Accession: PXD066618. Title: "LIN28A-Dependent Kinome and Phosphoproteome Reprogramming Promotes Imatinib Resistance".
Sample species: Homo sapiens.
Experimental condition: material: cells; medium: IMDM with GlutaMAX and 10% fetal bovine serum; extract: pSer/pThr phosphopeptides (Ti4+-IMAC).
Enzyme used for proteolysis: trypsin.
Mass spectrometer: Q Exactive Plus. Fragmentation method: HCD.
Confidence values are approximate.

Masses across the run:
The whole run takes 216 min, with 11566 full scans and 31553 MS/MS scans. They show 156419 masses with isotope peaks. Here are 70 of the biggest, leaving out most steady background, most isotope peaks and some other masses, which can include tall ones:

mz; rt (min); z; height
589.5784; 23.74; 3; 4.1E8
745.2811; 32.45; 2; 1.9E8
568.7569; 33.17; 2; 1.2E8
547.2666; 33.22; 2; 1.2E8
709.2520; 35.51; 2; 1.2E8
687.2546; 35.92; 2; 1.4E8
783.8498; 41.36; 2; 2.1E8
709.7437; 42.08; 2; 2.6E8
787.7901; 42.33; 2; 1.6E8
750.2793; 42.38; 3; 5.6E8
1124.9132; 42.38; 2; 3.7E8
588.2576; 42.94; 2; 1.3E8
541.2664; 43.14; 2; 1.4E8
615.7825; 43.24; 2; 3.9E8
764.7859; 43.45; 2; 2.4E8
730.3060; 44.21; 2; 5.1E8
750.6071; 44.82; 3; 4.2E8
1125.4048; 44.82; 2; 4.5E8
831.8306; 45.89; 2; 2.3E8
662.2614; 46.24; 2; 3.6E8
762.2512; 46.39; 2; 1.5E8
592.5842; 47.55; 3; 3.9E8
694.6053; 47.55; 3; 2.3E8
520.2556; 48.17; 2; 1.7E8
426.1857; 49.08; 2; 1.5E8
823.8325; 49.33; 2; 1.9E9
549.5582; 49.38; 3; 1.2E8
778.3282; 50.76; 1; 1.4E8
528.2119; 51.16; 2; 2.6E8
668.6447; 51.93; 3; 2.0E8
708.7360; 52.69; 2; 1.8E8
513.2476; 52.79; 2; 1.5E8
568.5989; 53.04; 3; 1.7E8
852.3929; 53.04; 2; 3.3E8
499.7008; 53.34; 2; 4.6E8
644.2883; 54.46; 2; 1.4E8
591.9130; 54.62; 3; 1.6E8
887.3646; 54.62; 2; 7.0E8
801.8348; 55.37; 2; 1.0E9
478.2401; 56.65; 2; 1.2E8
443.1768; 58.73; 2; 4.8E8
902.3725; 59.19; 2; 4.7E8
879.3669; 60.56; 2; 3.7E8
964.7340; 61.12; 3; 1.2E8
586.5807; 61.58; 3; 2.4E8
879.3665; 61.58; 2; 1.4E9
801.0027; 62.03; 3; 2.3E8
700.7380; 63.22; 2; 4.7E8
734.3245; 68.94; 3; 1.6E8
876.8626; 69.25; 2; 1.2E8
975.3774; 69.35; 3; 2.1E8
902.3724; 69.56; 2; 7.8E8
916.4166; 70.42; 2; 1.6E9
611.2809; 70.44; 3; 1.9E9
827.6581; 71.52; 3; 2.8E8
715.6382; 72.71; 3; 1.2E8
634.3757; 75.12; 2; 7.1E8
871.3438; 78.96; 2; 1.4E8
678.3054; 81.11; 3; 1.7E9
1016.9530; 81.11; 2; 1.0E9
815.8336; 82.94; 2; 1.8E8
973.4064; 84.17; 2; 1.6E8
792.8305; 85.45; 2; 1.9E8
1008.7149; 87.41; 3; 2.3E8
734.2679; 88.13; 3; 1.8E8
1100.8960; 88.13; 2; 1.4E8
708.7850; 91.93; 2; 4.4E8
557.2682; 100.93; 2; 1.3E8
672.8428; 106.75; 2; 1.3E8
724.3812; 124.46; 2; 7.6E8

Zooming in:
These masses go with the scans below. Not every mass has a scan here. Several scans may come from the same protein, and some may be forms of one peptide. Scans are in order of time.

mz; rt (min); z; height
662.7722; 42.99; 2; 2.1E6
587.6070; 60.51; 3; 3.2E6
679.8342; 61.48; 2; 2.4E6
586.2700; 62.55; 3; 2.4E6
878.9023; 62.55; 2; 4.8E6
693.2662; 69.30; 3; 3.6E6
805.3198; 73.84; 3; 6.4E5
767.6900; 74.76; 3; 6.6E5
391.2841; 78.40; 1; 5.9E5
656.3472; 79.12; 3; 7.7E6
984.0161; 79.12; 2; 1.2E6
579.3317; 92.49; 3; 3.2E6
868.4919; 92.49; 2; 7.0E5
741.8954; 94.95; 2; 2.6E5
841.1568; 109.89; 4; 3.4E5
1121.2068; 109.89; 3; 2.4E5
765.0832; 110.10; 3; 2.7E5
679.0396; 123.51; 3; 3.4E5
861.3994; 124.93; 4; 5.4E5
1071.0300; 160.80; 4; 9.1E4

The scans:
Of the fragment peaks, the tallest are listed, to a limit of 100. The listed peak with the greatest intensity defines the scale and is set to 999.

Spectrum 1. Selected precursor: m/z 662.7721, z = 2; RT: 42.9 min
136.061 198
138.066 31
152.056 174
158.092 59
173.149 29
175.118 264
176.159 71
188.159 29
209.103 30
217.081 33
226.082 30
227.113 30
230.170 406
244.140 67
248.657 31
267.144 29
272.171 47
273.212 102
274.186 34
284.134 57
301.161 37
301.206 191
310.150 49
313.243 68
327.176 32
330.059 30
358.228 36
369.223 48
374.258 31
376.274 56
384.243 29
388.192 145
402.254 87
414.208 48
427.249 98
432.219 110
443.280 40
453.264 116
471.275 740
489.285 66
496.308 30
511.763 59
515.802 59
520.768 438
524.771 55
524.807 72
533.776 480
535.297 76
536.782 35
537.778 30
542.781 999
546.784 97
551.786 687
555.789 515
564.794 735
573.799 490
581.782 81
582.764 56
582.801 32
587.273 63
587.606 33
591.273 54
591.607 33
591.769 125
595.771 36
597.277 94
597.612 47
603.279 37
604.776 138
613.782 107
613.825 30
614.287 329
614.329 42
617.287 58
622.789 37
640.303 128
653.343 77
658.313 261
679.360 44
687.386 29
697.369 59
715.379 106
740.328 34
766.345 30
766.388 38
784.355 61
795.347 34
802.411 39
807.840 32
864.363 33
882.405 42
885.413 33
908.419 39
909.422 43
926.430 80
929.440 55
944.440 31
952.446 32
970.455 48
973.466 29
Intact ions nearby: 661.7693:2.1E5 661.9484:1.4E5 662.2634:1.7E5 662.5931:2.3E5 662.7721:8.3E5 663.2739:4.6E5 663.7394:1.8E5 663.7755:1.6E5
Explained peaks:
mz,ion
158.092,y1-NH3
175.118,y1
230.170,cleaved tag
244.140,y2-H3PO4
273.212,a1
301.206,b1
374.258,a2
384.243,b2-H2O
402.254,b2
432.219,y4-H3PO4
471.275,b3-H3PO4
613.782,precursor-H3PO4(2+)
658.313,y6-H3PO4
697.369,b5-H3PO4
795.347,b5
864.363,b6-H2O
Proposed peptides:
  [+229.1629]-ATS[+79.9663]PESTS[+79.9663]R [likely]
  [+229.1629]-ATS[+79.9663]PES[+79.9663]TSR [long shot]

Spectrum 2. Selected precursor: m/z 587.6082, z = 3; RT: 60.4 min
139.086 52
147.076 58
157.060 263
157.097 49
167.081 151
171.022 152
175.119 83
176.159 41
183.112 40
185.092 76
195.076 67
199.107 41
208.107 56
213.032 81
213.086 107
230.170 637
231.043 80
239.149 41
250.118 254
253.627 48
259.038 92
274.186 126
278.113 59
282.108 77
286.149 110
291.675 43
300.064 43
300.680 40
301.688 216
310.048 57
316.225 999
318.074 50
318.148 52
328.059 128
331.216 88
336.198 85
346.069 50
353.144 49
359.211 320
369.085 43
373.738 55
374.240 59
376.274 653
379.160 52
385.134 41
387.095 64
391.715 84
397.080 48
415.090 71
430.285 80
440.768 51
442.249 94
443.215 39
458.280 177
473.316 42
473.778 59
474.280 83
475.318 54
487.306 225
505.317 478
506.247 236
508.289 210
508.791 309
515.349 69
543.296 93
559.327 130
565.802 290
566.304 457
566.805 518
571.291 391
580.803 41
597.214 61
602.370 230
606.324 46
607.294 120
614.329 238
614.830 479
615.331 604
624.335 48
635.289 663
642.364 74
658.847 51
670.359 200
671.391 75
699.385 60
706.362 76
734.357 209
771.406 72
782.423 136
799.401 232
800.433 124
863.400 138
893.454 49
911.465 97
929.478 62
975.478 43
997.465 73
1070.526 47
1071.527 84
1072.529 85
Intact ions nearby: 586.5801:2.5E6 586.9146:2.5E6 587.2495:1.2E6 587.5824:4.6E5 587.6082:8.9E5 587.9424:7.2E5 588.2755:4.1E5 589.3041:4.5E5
Explained peaks:
mz,ion
230.170,cleaved tag
301.688,y3(2+)
331.216,a1
336.198,y4-H3PO4(2+)
359.211,b1
376.274,y1
442.249,b2-CH4SO
487.306,y2-H2O
505.317,y2
506.247,b2
571.291,b3-CH4SO
602.370,y3
607.294,a3
635.289,b3
670.359,b4-CH4SO
671.391,y4-H3PO4
706.362,a4
734.357,b4
799.401,b5-CH4SO
800.433,y5-H3PO4
863.400,b5
929.478,y6-H3PO4
Proposed peptides:
  [+229.1629]-EM[+15.9949]EVEES[+79.9663]PEK[+229.1629] [near certain]

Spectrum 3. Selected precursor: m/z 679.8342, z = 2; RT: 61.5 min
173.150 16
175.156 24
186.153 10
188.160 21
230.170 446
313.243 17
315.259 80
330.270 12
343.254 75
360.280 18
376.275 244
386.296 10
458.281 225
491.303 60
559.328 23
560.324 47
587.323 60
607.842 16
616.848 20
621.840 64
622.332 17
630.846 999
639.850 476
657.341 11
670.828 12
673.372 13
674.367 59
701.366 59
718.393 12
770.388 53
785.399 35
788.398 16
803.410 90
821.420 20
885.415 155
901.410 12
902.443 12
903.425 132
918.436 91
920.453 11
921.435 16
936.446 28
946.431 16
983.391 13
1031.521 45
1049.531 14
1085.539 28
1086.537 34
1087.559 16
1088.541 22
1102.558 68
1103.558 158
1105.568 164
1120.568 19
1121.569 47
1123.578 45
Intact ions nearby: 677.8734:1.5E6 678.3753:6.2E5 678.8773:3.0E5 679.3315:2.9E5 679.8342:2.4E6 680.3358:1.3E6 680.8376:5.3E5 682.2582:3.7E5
Explained peaks:
mz,ion
230.170,cleaved tag
315.259,a1
343.254,b1
376.275,y1
458.281,b2
491.303,y2
559.328,a3
560.324,y3-H3PO4
587.323,b3
630.846,precursor-H3PO4(2+)
670.828,precursor-H2O(2+)
673.372,a4
674.367,y4-H3PO4
701.366,b4
770.388,b5-H3PO4
803.410,y5-H3PO4
885.415,b6-H3PO4
918.436,y6-H3PO4
983.391,b6
Proposed peptides:
  [+229.1629]-IDENS[+79.9663]DK[+229.1629] [near certain]

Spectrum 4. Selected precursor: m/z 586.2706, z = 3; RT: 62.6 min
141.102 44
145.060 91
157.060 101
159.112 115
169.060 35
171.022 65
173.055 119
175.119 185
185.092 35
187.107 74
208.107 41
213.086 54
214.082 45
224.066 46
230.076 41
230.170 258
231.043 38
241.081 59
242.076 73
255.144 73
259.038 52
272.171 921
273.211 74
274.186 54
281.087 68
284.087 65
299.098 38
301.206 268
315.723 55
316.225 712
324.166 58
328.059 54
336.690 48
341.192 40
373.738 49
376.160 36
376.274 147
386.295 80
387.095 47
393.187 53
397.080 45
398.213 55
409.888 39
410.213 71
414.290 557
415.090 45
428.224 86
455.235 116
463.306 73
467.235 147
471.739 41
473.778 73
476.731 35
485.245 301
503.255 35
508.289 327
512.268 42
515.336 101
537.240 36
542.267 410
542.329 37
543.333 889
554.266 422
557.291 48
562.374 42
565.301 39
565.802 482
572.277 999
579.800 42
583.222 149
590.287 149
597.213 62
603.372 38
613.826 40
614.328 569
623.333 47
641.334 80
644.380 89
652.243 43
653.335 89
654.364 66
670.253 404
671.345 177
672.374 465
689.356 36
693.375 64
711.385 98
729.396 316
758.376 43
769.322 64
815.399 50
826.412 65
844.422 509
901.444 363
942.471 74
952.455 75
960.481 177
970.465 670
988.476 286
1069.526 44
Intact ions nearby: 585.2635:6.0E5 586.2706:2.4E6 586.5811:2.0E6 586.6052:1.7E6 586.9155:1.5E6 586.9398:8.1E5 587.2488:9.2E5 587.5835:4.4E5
Explained peaks:
mz,ion
145.060,internal GS
159.112,internal SV-CO
173.055,internal GD
175.119,y1
187.107,internal SV
230.076,internal GDG
230.170,cleaved tag
255.144,y2-NH3
272.171,y2
273.211,a1
301.206,b1
341.192,y3-H3PO4
376.160,y7-H2O(2+)
386.295,a2
414.290,b2
428.224,y4-H3PO4
485.245,y5-H3PO4
515.336,a3
543.333,b3
572.277,y6-H3PO4
583.222,y5
644.380,a4
652.243,y6-H2O
654.364,b4-H2O
670.253,y6
671.345,y7-H3PO4
672.374,b4
711.385,b5-H2O
729.396,b5
758.376,y8-H3PO4
769.322,y7
815.399,y9-H3PO4
826.412,b6-H2O
844.422,b6
901.444,b7
960.481,a8
970.465,b8-H2O
988.476,b8
1069.526,b9-H2O
Proposed peptides:
  [+229.1629]-ALEEGDGSVSGSS[+79.9663]PR [very likely]

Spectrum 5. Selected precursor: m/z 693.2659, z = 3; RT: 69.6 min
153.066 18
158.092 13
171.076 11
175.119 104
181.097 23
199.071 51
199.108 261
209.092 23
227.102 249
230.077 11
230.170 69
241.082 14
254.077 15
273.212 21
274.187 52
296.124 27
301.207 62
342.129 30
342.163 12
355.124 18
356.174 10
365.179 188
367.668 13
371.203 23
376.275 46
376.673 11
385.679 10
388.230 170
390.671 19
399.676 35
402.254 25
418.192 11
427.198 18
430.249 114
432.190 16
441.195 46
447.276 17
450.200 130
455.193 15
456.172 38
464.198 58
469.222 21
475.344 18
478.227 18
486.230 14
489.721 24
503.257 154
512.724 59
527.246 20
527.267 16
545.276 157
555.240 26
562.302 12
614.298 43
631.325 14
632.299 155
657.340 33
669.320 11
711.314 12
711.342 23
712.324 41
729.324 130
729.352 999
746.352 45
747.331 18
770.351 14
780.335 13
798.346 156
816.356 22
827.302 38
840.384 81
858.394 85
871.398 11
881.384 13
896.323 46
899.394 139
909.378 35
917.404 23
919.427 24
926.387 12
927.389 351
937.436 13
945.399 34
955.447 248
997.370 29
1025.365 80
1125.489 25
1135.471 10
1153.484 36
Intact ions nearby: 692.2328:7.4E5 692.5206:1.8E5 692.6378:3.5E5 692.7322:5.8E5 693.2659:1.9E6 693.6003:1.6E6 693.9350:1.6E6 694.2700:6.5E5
Explained peaks:
mz,ion
158.092,y1-NH3
175.119,y1
199.108,internal EP-CO
209.092,internal EP-H2O
227.102,internal EP
230.077,internal DN
230.170,cleaved tag
273.212,a1
274.187,y2
301.207,b1
342.129,internal PED
356.174,y6-H2O(2+)
365.179,y6(2+)
371.203,y3-NH3
388.230,y3
402.254,a2
430.249,b2
456.172,internal PEDN
469.222,y8-H2O(2+)
478.227,y8(2+)
486.230,y4-NH3
503.257,y4
527.267,b3-H2O
545.276,b3
555.240,internal PEDNV
614.298,b4-H3PO4
632.299,y5
711.342,y6-H2O
712.324,y6-NH3
729.324,b5-H3PO4
729.352,y6
827.302,b5
840.384,y7-H2O
858.394,y7
896.323,b6-H3PO4
937.436,y8-H2O
955.447,y8
1025.365,b7-H3PO4
Proposed peptides:
  [+229.1629]-AEDS[+79.9663]DS[+79.9663]EPEPEDNVR [near certain]

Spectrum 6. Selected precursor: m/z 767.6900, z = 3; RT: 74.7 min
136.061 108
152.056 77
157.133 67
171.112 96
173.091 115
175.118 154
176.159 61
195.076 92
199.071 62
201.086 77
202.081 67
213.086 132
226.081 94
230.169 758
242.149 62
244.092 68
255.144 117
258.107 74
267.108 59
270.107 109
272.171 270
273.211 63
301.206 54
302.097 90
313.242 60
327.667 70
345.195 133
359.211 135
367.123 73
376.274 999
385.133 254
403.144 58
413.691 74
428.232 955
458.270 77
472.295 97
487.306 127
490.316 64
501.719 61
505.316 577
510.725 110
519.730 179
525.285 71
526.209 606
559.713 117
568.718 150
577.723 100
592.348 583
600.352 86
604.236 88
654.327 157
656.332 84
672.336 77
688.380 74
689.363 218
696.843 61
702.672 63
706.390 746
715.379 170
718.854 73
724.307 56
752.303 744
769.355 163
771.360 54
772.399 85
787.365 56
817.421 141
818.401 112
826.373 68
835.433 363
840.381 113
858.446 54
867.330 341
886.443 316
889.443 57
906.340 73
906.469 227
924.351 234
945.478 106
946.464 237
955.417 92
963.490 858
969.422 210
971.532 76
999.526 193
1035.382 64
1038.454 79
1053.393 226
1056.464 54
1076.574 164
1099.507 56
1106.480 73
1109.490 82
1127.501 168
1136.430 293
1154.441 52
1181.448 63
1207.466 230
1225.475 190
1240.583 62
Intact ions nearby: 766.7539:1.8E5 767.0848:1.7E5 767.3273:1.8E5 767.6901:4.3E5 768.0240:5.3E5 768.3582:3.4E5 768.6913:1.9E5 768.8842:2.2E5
Explained peaks:
mz,ion
171.112,internal IG
173.091,internal TA
201.086,internal AE
202.081,internal NS
226.081,internal EN-H2O
230.169,cleaved tag
242.149,internal AIG
244.092,internal EN
258.107,internal GAE
302.097,internal EN[+0.9840]G
345.195,b1
376.274,y1
403.144,internal N[+0.9840]GET
428.232,b2-H3PO4
487.306,y2-H2O
505.316,y2
525.285,b3-H3PO4
526.209,b2
592.348,y3
654.327,b4-H3PO4
688.380,y4-H2O
706.390,y4
724.307,a4
752.303,b4
769.355,b5-H3PO4
817.421,y5-H2O
818.401,y5-NH3
826.373,b6-H3PO4
835.433,y5
867.330,b5
889.443,y6-NH3
906.340,b6-H2O
906.469,y6
924.351,b6
945.478,y7-H2O
946.464,y7-NH3
955.417,b7-H3PO4
963.490,y7
1035.382,b7-H2O
1053.393,b7
1056.464,b8-H3PO4
1076.574,y8
1127.501,b9-H3PO4
1136.430,b8-H2O
1154.441,b8
1207.466,b9-H2O
1225.475,b9
1240.583,b10-H3PO4
Proposed peptides:
  [+229.1629]-DT[+79.9663]PEN[+0.9840]GETAIGAENSEK[+229.1629] [very likely]

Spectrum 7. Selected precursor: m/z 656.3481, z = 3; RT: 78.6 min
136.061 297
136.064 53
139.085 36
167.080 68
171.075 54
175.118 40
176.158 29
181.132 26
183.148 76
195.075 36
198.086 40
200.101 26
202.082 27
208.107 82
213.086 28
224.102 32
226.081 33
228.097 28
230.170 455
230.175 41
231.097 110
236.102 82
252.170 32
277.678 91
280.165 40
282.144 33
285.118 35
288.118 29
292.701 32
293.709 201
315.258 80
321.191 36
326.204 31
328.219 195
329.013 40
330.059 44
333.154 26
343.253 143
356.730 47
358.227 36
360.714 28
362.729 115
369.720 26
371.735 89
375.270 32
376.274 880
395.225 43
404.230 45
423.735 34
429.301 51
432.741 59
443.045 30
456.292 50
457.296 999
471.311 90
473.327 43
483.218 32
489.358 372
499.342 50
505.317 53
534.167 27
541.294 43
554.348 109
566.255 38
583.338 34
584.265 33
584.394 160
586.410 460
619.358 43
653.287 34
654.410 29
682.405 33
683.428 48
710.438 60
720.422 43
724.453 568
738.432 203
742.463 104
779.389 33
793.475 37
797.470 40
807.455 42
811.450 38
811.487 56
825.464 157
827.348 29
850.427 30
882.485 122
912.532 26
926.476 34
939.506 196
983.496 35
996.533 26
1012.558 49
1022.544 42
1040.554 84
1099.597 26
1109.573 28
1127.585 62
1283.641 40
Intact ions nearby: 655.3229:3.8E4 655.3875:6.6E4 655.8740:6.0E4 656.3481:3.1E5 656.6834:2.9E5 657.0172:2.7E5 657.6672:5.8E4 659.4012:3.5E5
Explained peaks:
mz,ion
202.082,internal SGG
230.170,cleaved tag
282.144,internal PPS
293.709,y3(2+)
315.258,a1
328.219,y4-H3PO4(2+)
343.253,b1
371.735,y5-H3PO4(2+)
376.274,y1
429.301,a2
457.296,b2
483.218,internal PPSSGG
489.358,y2
554.348,b3
586.410,y3
710.438,a5
720.422,b5-H2O
738.432,b5
742.463,y5-H3PO4
797.470,a6
807.455,b6-H2O
825.464,b6
882.485,b7
939.506,b8
1012.558,a9
1022.544,b9-H2O
1040.554,b9
1099.597,a10
1109.573,b10-H2O
1127.585,b10
1283.641,b12-H3PO4
Proposed peptides:
  [+229.1629]-INPPSSGGTSSS[+79.9663]PIK[+229.1629] [very likely]

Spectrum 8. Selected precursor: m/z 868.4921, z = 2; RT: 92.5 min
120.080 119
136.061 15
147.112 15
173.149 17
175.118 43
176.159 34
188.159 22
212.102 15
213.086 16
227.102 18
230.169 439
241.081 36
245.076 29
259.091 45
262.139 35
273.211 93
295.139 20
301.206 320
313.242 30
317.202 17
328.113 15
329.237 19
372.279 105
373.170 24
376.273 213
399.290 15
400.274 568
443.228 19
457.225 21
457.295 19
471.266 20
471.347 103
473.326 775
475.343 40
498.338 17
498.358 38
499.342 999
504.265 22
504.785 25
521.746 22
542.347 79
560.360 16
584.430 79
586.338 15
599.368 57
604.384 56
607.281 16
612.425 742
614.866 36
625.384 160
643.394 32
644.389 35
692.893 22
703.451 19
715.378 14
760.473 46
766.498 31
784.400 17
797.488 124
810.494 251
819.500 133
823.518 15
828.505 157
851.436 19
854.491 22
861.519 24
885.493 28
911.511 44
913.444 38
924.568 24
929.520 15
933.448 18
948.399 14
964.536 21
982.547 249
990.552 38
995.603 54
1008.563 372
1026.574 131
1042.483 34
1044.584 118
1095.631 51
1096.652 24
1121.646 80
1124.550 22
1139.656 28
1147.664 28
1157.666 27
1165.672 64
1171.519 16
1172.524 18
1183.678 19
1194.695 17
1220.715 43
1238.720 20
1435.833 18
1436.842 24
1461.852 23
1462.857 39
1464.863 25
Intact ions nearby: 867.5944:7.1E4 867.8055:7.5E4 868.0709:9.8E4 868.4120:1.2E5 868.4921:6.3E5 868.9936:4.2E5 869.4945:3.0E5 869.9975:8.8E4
Explained peaks:
mz,ion
212.102,internal PGG
230.169,cleaved tag
273.211,a1
301.206,b1
372.279,a2
376.273,y1
400.274,b2
471.347,a3
473.326,y2
499.342,b3
542.347,y3-H3PO4
584.430,a4
612.425,b4
643.394,y4-H3PO4
766.498,b6
819.500,precursor-H3PO4(2+)
823.518,b7
924.568,b8
929.520,y8-H3PO4
995.603,b9
1026.574,y9-H3PO4
1096.652,b10
1124.550,y9
1139.656,y10-H3PO4
1165.672,b11-H3PO4
1238.720,y11-H3PO4
Proposed peptides:
  [+229.1629]-AVVLPGGTATS[+79.9663]PK[+229.1629] [very likely]

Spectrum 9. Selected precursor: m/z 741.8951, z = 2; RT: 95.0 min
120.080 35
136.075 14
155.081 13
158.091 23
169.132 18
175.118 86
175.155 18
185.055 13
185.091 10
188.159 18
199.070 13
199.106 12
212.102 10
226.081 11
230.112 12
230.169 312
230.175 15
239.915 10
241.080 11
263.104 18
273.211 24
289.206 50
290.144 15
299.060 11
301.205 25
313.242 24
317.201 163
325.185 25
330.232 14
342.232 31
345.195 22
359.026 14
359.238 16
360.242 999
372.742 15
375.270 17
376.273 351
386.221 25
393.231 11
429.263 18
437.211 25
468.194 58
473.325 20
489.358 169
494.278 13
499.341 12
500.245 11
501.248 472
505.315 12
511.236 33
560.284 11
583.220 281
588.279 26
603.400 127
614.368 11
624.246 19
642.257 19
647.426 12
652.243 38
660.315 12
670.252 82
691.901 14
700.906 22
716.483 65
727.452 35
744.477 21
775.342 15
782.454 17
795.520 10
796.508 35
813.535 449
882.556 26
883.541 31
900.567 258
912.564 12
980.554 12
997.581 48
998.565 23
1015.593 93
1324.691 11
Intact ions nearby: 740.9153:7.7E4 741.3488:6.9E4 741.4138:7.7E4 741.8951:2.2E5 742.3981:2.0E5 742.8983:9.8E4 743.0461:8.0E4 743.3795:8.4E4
Explained peaks:
mz,ion
185.091,internal SP
230.169,cleaved tag
289.206,a1
317.201,b1
325.185,internal PLN
376.273,y1
468.194,b2
489.358,y2
583.220,b3
603.400,y3
642.257,a4
652.243,b4-H2O
670.252,b4
716.483,y4
796.508,y5-NH3
813.535,y5
882.556,y6-H2O
883.541,y6-NH3
900.567,y6
997.581,y7-H2O
998.565,y7-NH3
1015.593,y7
Proposed peptides:
  [+229.1629]-SC[+47.9847]DSPLNLK[+229.1629] [very likely]

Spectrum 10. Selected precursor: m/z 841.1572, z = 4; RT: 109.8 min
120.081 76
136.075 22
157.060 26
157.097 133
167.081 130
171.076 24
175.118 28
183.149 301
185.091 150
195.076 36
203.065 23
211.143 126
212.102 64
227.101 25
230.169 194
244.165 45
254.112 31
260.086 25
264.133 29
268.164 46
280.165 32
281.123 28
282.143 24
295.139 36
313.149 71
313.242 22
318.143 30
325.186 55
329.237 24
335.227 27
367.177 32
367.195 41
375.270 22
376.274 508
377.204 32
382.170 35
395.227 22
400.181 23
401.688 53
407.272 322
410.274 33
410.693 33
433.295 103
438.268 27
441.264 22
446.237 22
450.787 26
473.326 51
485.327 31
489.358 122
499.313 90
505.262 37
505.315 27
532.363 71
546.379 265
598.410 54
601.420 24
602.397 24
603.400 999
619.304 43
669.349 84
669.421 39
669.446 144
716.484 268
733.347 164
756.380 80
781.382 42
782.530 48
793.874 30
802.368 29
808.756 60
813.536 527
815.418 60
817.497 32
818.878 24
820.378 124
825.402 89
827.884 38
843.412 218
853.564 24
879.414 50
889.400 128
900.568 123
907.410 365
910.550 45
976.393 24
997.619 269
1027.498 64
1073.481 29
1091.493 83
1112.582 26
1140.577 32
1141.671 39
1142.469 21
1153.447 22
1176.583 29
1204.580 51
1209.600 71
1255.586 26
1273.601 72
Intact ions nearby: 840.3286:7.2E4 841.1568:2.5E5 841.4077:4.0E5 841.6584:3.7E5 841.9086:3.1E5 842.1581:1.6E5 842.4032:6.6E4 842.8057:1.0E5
Explained peaks:
mz,ion
120.081,imm(F)
157.097,internal SP-CO
167.081,internal SP-H2O
183.149,internal PL-CO
185.091,internal SP
203.065,internal SD
211.143,internal PL
212.102,internal PN
230.169,cleaved tag
260.086,internal SDG
264.133,internal PSP-H2O
268.164,internal PLG
282.143,internal PSP
295.139,internal PNT-H2O
313.149,internal PNT
325.186,internal PLGG
376.274,y1
377.204,b1
395.227,internal PSPL
400.181,internal PNTS
407.272,y6(2+)
438.268,internal PLGGI
441.264,b2-CH4SO
450.787,y7(2+)
489.358,y2
499.313,y8(2+)
505.262,b2
546.379,y3
603.400,y4
619.304,b3
669.349,b4-CH4SO
716.484,y5
733.347,b4
756.380,b5-CH4SO
802.368,b5-H2O
813.536,y6
820.378,b5
843.412,b6-CH4SO
879.414,a6
889.400,b6-H2O
900.568,y7
907.410,b6
997.619,y8
1027.498,b8-CH4SO
1073.481,b8-H2O
1091.493,b8
1140.577,b9-CH4SO
1141.671,y10
1176.583,a9
1204.580,b9
1273.601,b10-H3PO4
Proposed peptides:
  [+229.1629]-M[+15.9949]QNNSSPSIS[+79.9663]PNTSFTSDGSPSPLGGIK[+229.1629] [very likely]
  [+229.1629]-M[+15.9949]QNNSSPSISPNT[+79.9663]SFTSDGSPSPLGGIK[+229.1629] [long shot]

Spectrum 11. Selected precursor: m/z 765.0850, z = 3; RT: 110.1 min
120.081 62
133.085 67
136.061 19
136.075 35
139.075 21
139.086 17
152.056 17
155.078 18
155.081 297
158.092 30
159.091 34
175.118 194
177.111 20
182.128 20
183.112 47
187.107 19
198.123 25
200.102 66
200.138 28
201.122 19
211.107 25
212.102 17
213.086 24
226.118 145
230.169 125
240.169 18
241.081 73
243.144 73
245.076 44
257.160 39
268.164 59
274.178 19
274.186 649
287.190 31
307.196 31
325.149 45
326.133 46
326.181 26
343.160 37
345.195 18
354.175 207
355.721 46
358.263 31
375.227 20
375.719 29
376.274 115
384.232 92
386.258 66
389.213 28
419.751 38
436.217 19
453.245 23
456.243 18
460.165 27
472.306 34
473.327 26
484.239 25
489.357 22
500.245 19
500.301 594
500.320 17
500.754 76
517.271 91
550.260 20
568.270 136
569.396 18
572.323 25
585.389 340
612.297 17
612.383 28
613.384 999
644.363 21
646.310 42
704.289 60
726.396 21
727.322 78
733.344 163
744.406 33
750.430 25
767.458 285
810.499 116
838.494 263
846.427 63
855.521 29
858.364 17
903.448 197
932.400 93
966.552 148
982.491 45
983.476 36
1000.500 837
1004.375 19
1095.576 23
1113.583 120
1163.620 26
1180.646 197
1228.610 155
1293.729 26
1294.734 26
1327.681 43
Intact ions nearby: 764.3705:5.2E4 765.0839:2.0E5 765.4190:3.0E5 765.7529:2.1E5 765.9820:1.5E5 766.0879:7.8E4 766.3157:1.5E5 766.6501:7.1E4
Explained peaks:
mz,ion
155.081,internal PG
158.092,y1-NH3
175.118,y1
183.112,internal LS-H2O
200.102,internal AQ
201.122,internal LS
226.118,internal PGA
230.169,cleaved tag
257.160,y2-NH3
268.164,internal LPG
274.186,y2
287.190,b1
343.160,internal QVD
354.175,internal PGAQ
358.263,a2
386.258,b2
389.213,y3
453.245,internal PGAQV
456.243,internal QVDL
460.165,internal SEQD
472.306,a3
484.239,internal PGLSE
500.245,y4-NH3
500.301,b3
500.754,y9(2+)
517.271,y4
568.270,internal PGAQVD
585.389,a4
612.297,internal PGLSEQ
613.384,b4
646.310,y5
733.344,y6
750.430,b6-NH3
767.458,b6
810.499,a7
838.494,b7
846.427,y7
903.448,y8
966.552,b8
982.491,y9-H2O
983.476,y9-NH3
1000.500,y9
1095.576,y10-H2O
1113.583,y10
1163.620,b10-NH3
1180.646,b10
1228.610,y11
1293.729,b11
1294.734,b11 isotope
1327.681,y12
Proposed peptides:
  [+229.1629]-GVNLPGAQVDLPGLSEQDVR [near certain]

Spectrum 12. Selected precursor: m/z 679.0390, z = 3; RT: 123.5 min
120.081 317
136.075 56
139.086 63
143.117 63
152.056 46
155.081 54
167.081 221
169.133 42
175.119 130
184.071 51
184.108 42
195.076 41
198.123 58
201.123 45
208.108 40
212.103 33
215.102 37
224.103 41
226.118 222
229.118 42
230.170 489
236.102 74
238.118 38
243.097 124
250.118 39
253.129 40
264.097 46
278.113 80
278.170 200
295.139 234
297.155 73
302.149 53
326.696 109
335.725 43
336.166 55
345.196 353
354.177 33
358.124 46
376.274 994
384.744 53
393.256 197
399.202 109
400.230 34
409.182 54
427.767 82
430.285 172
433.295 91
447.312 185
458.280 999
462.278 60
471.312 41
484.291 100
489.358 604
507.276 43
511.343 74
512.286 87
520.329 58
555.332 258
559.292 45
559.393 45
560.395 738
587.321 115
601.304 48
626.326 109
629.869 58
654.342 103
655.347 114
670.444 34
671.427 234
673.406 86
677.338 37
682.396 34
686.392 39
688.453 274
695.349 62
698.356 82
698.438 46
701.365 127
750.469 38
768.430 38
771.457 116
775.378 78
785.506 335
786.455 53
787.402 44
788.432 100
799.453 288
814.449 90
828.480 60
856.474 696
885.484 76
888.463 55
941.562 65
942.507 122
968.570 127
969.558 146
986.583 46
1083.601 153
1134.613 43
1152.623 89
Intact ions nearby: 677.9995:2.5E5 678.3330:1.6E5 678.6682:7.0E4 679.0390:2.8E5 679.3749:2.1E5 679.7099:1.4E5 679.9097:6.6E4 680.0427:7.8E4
Explained peaks:
mz,ion
120.081,imm(F)
198.123,internal PQ-CO
226.118,internal PQ
230.170,cleaved tag
297.155,internal PQA
302.149,internal PFG
345.196,b1
376.274,y1
384.744,y5-NH3(2+)
393.256,y5(2+)
399.202,internal PPFG
427.767,y6-H3PO4(2+)
430.285,a2
458.280,b2
489.358,y2
512.286,internal PPFGI
555.332,b3
560.395,y3
626.326,internal PPFGIN
670.444,y4-H2O
671.427,y4-NH3
688.453,y4
771.457,a5
785.506,y5
799.453,b5
828.480,a6
856.474,b6
941.562,a7
968.570,y7-H3PO4
969.558,b7
1083.601,b8
1152.623,b9-H3PO4
Proposed peptides:
  [+229.1629]-DLPPFGINS[+79.9663]PQALK[+229.1629] [near certain]

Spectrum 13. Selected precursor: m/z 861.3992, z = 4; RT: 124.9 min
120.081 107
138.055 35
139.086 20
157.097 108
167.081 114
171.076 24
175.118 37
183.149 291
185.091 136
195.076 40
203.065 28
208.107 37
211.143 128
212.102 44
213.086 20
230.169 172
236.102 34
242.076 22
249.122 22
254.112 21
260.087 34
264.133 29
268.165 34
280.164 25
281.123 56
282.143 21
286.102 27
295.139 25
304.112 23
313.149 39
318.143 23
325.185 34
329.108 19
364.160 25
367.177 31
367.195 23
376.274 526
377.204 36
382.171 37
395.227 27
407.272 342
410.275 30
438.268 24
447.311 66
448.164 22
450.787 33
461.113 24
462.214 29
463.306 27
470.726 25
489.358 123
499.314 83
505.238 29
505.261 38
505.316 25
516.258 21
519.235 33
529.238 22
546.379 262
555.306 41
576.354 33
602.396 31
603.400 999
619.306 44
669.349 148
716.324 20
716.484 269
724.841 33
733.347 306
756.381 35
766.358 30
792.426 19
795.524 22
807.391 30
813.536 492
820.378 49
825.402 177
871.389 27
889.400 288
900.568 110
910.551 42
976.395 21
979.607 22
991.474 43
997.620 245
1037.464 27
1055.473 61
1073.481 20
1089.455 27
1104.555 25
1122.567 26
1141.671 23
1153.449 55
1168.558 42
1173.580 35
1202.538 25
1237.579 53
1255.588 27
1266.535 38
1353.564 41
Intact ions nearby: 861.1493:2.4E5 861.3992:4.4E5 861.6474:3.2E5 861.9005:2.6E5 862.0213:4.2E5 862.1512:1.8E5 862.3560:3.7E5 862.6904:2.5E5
Explained peaks:
mz,ion
120.081,imm(F)
157.097,internal PS-CO
167.081,internal PS-H2O
183.149,internal PL-CO
185.091,internal PS
203.065,internal SD
211.143,internal PL
212.102,internal PN
230.169,cleaved tag
242.076,internal SDG-H2O
249.122,internal FT
260.087,internal SDG
264.133,internal PSP-H2O
268.165,internal PLG
282.143,internal PSP
286.102,internal TSD-H2O
295.139,internal PNT-H2O
304.112,internal TSD
313.149,internal PNT
325.185,internal PLGG
376.274,y1
377.204,b1
395.227,internal PSPL
407.272,y6(2+)
438.268,internal PLGGI
450.787,y7(2+)
489.358,y2
499.314,y8(2+)
505.261,b2
546.379,y3
555.306,b3-CH4SO
603.400,y4
619.306,b3
669.349,b4-CH4SO
716.324,b4-NH3
716.484,y5
733.347,b4
756.381,b5-CH4SO
813.536,y6
820.378,b5
889.400,b6-H3PO4
900.568,y7
979.607,y8-H2O
997.620,y8
1073.481,b8-H3PO4
1141.671,y10
1153.449,b8-H2O
1266.535,b9-H2O
1353.564,b10-H3PO4
Proposed peptides:
  [+229.1629]-M[+15.9949]QNNSS[+79.9663]PSIS[+79.9663]PNTSFTSDGSPSPLGGIK[+229.1629] isolated at M+1 [likely]
  [+229.1629]-M[+15.9949]QNNSS[+79.9663]PS[+79.9663]ISPNTSFTSDGSPSPLGGIK[+229.1629] isolated at M+1 [long shot]

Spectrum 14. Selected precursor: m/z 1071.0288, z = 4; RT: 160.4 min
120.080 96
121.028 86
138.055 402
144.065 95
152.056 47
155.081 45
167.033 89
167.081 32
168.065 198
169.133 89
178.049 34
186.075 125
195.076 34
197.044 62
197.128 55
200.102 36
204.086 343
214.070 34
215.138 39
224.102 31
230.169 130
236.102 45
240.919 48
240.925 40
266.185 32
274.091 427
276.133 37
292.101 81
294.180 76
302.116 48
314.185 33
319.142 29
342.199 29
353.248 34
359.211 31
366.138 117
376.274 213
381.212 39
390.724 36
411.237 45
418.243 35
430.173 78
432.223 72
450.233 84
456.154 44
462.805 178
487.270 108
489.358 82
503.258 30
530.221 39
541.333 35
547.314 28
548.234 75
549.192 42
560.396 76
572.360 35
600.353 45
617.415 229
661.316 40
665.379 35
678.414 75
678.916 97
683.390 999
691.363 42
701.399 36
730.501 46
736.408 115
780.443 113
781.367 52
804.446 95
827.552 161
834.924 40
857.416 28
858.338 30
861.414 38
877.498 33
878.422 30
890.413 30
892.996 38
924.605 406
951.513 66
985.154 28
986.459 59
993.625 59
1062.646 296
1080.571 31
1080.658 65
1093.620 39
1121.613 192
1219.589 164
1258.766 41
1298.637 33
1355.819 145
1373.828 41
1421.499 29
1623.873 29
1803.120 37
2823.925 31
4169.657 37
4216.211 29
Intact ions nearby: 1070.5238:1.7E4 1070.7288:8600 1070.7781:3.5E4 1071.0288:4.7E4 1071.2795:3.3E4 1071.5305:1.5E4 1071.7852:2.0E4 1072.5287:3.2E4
Explained peaks:
mz,ion
120.080,imm(F)
155.081,internal GP
169.133,internal PV-CO
197.128,internal PV
200.102,internal AQ
230.169,cleaved tag
294.180,internal PPV
302.116,internal PGM[+15.9949]
359.211,b1
366.138,internal ALT[+79.9663]
376.274,y1
381.212,internal PPVS
430.173,internal PGM[+15.9949]Q
462.805,y7(2+)
487.270,b3
489.358,y2
548.234,internal PSSFE
560.396,y3
572.360,a4
600.353,b4
617.415,y4
661.316,internal PSSFEL
683.390,b5-H3PO4
730.501,y5
736.408,y12(2+)
780.443,b6-H3PO4
781.367,b5
827.552,y6
877.498,b7-H3PO4
878.422,b6
924.605,y7
993.625,y8-H3PO4
1080.658,y9-H3PO4
1121.613,b9-H3PO4
1219.589,b9
1298.637,b10-H2O
1373.828,y12-H3PO4
Proposed peptides:
  [+229.1629]-EGALT[+79.9663]PPPFPSSFELAQENGPGM[+15.9949]QPPVSS[+79.9663]PPLGALK[+229.1629] isolated at M+2 [very likely]

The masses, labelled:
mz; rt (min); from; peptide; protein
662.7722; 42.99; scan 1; [+229.1629]-ATS[+79.9663]PESTS[+79.9663]R (site uncertain); FNBP4
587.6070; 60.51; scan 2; [+229.1629]-EM[+15.9949]EVEES[+79.9663]PEK[+229.1629]; FNBP4
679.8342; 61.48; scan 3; [+229.1629]-IDENS[+79.9663]DK[+229.1629]; FNBP4
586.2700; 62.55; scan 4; [+229.1629]-ALEEGDGSVSGSS[+79.9663]PR; FNBP4
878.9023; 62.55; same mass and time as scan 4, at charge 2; [+229.1629]-ALEEGDGSVSGSS[+79.9663]PR; FNBP4
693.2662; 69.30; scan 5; [+229.1629]-AEDS[+79.9663]DS[+79.9663]EPEPEDNVR; XRN2
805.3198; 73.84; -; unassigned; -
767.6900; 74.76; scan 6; [+229.1629]-DT[+79.9663]PEN[+0.9840]GETAIGAENSEK[+229.1629]; FNBP4
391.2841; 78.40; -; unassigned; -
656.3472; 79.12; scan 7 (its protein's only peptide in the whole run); [+229.1629]-INPPSSGGTSSS[+79.9663]PIK[+229.1629]; POU2F1 (rests on one peptide)
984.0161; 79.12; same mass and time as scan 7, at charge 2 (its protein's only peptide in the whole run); [+229.1629]-INPPSSGGTSSS[+79.9663]PIK[+229.1629]; POU2F1 (rests on one peptide)
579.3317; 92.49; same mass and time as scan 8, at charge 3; [+229.1629]-AVVLPGGTATS[+79.9663]PK[+229.1629]; ZNF687
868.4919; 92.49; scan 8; [+229.1629]-AVVLPGGTATS[+79.9663]PK[+229.1629]; ZNF687
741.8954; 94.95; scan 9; [+229.1629]-SC[+47.9847]DSPLNLK[+229.1629]; ZNF687
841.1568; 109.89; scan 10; [+229.1629]-M[+15.9949]QNNSSPSIS[+79.9663]PNTSFTSDGSPSPLGGIK[+229.1629] (site uncertain); XRN2
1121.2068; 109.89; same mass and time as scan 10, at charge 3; [+229.1629]-M[+15.9949]QNNSSPSIS[+79.9663]PNTSFTSDGSPSPLGGIK[+229.1629] (site uncertain); XRN2
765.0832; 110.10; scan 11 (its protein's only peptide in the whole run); [+229.1629]-GVNLPGAQVDLPGLSEQDVR; PKLR (rests on one peptide)
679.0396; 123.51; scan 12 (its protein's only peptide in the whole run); [+229.1629]-DLPPFGINS[+79.9663]PQALK[+229.1629]; RAPGEF2 (rests on one peptide)
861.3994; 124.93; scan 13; [+229.1629]-M[+15.9949]QNNSS[+79.9663]PSIS[+79.9663]PNTSFTSDGSPSPLGGIK[+229.1629] isolated at M+1 (site uncertain); XRN2
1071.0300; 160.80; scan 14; [+229.1629]-EGALT[+79.9663]PPPFPSSFELAQENGPGM[+15.9949]QPPVSS[+79.9663]PPLGALK[+229.1629] isolated at M+2; ZNF687

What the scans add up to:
- Scans 1, 2, 3, 4 and 6: 5 peptides of Formin-binding protein 4 (FNBP4, Q8N3X1). These scans cover residues 420-434, 462-470 and 478-511 of its 1017 residues.
- Scans 5, 10 and 13: 2 peptides of 5'-3' exoribonuclease 2 (XRN2, Q9H0D6). These scans cover residues 466-493 and 496-510 of its 950 residues.
- Scans 8, 9 and 14: 3 peptides of Zinc finger protein 687 (ZNF687, Q8N1G0). These scans cover residues 187-222, 423-435 and 1208-1216 of its 1237 residues.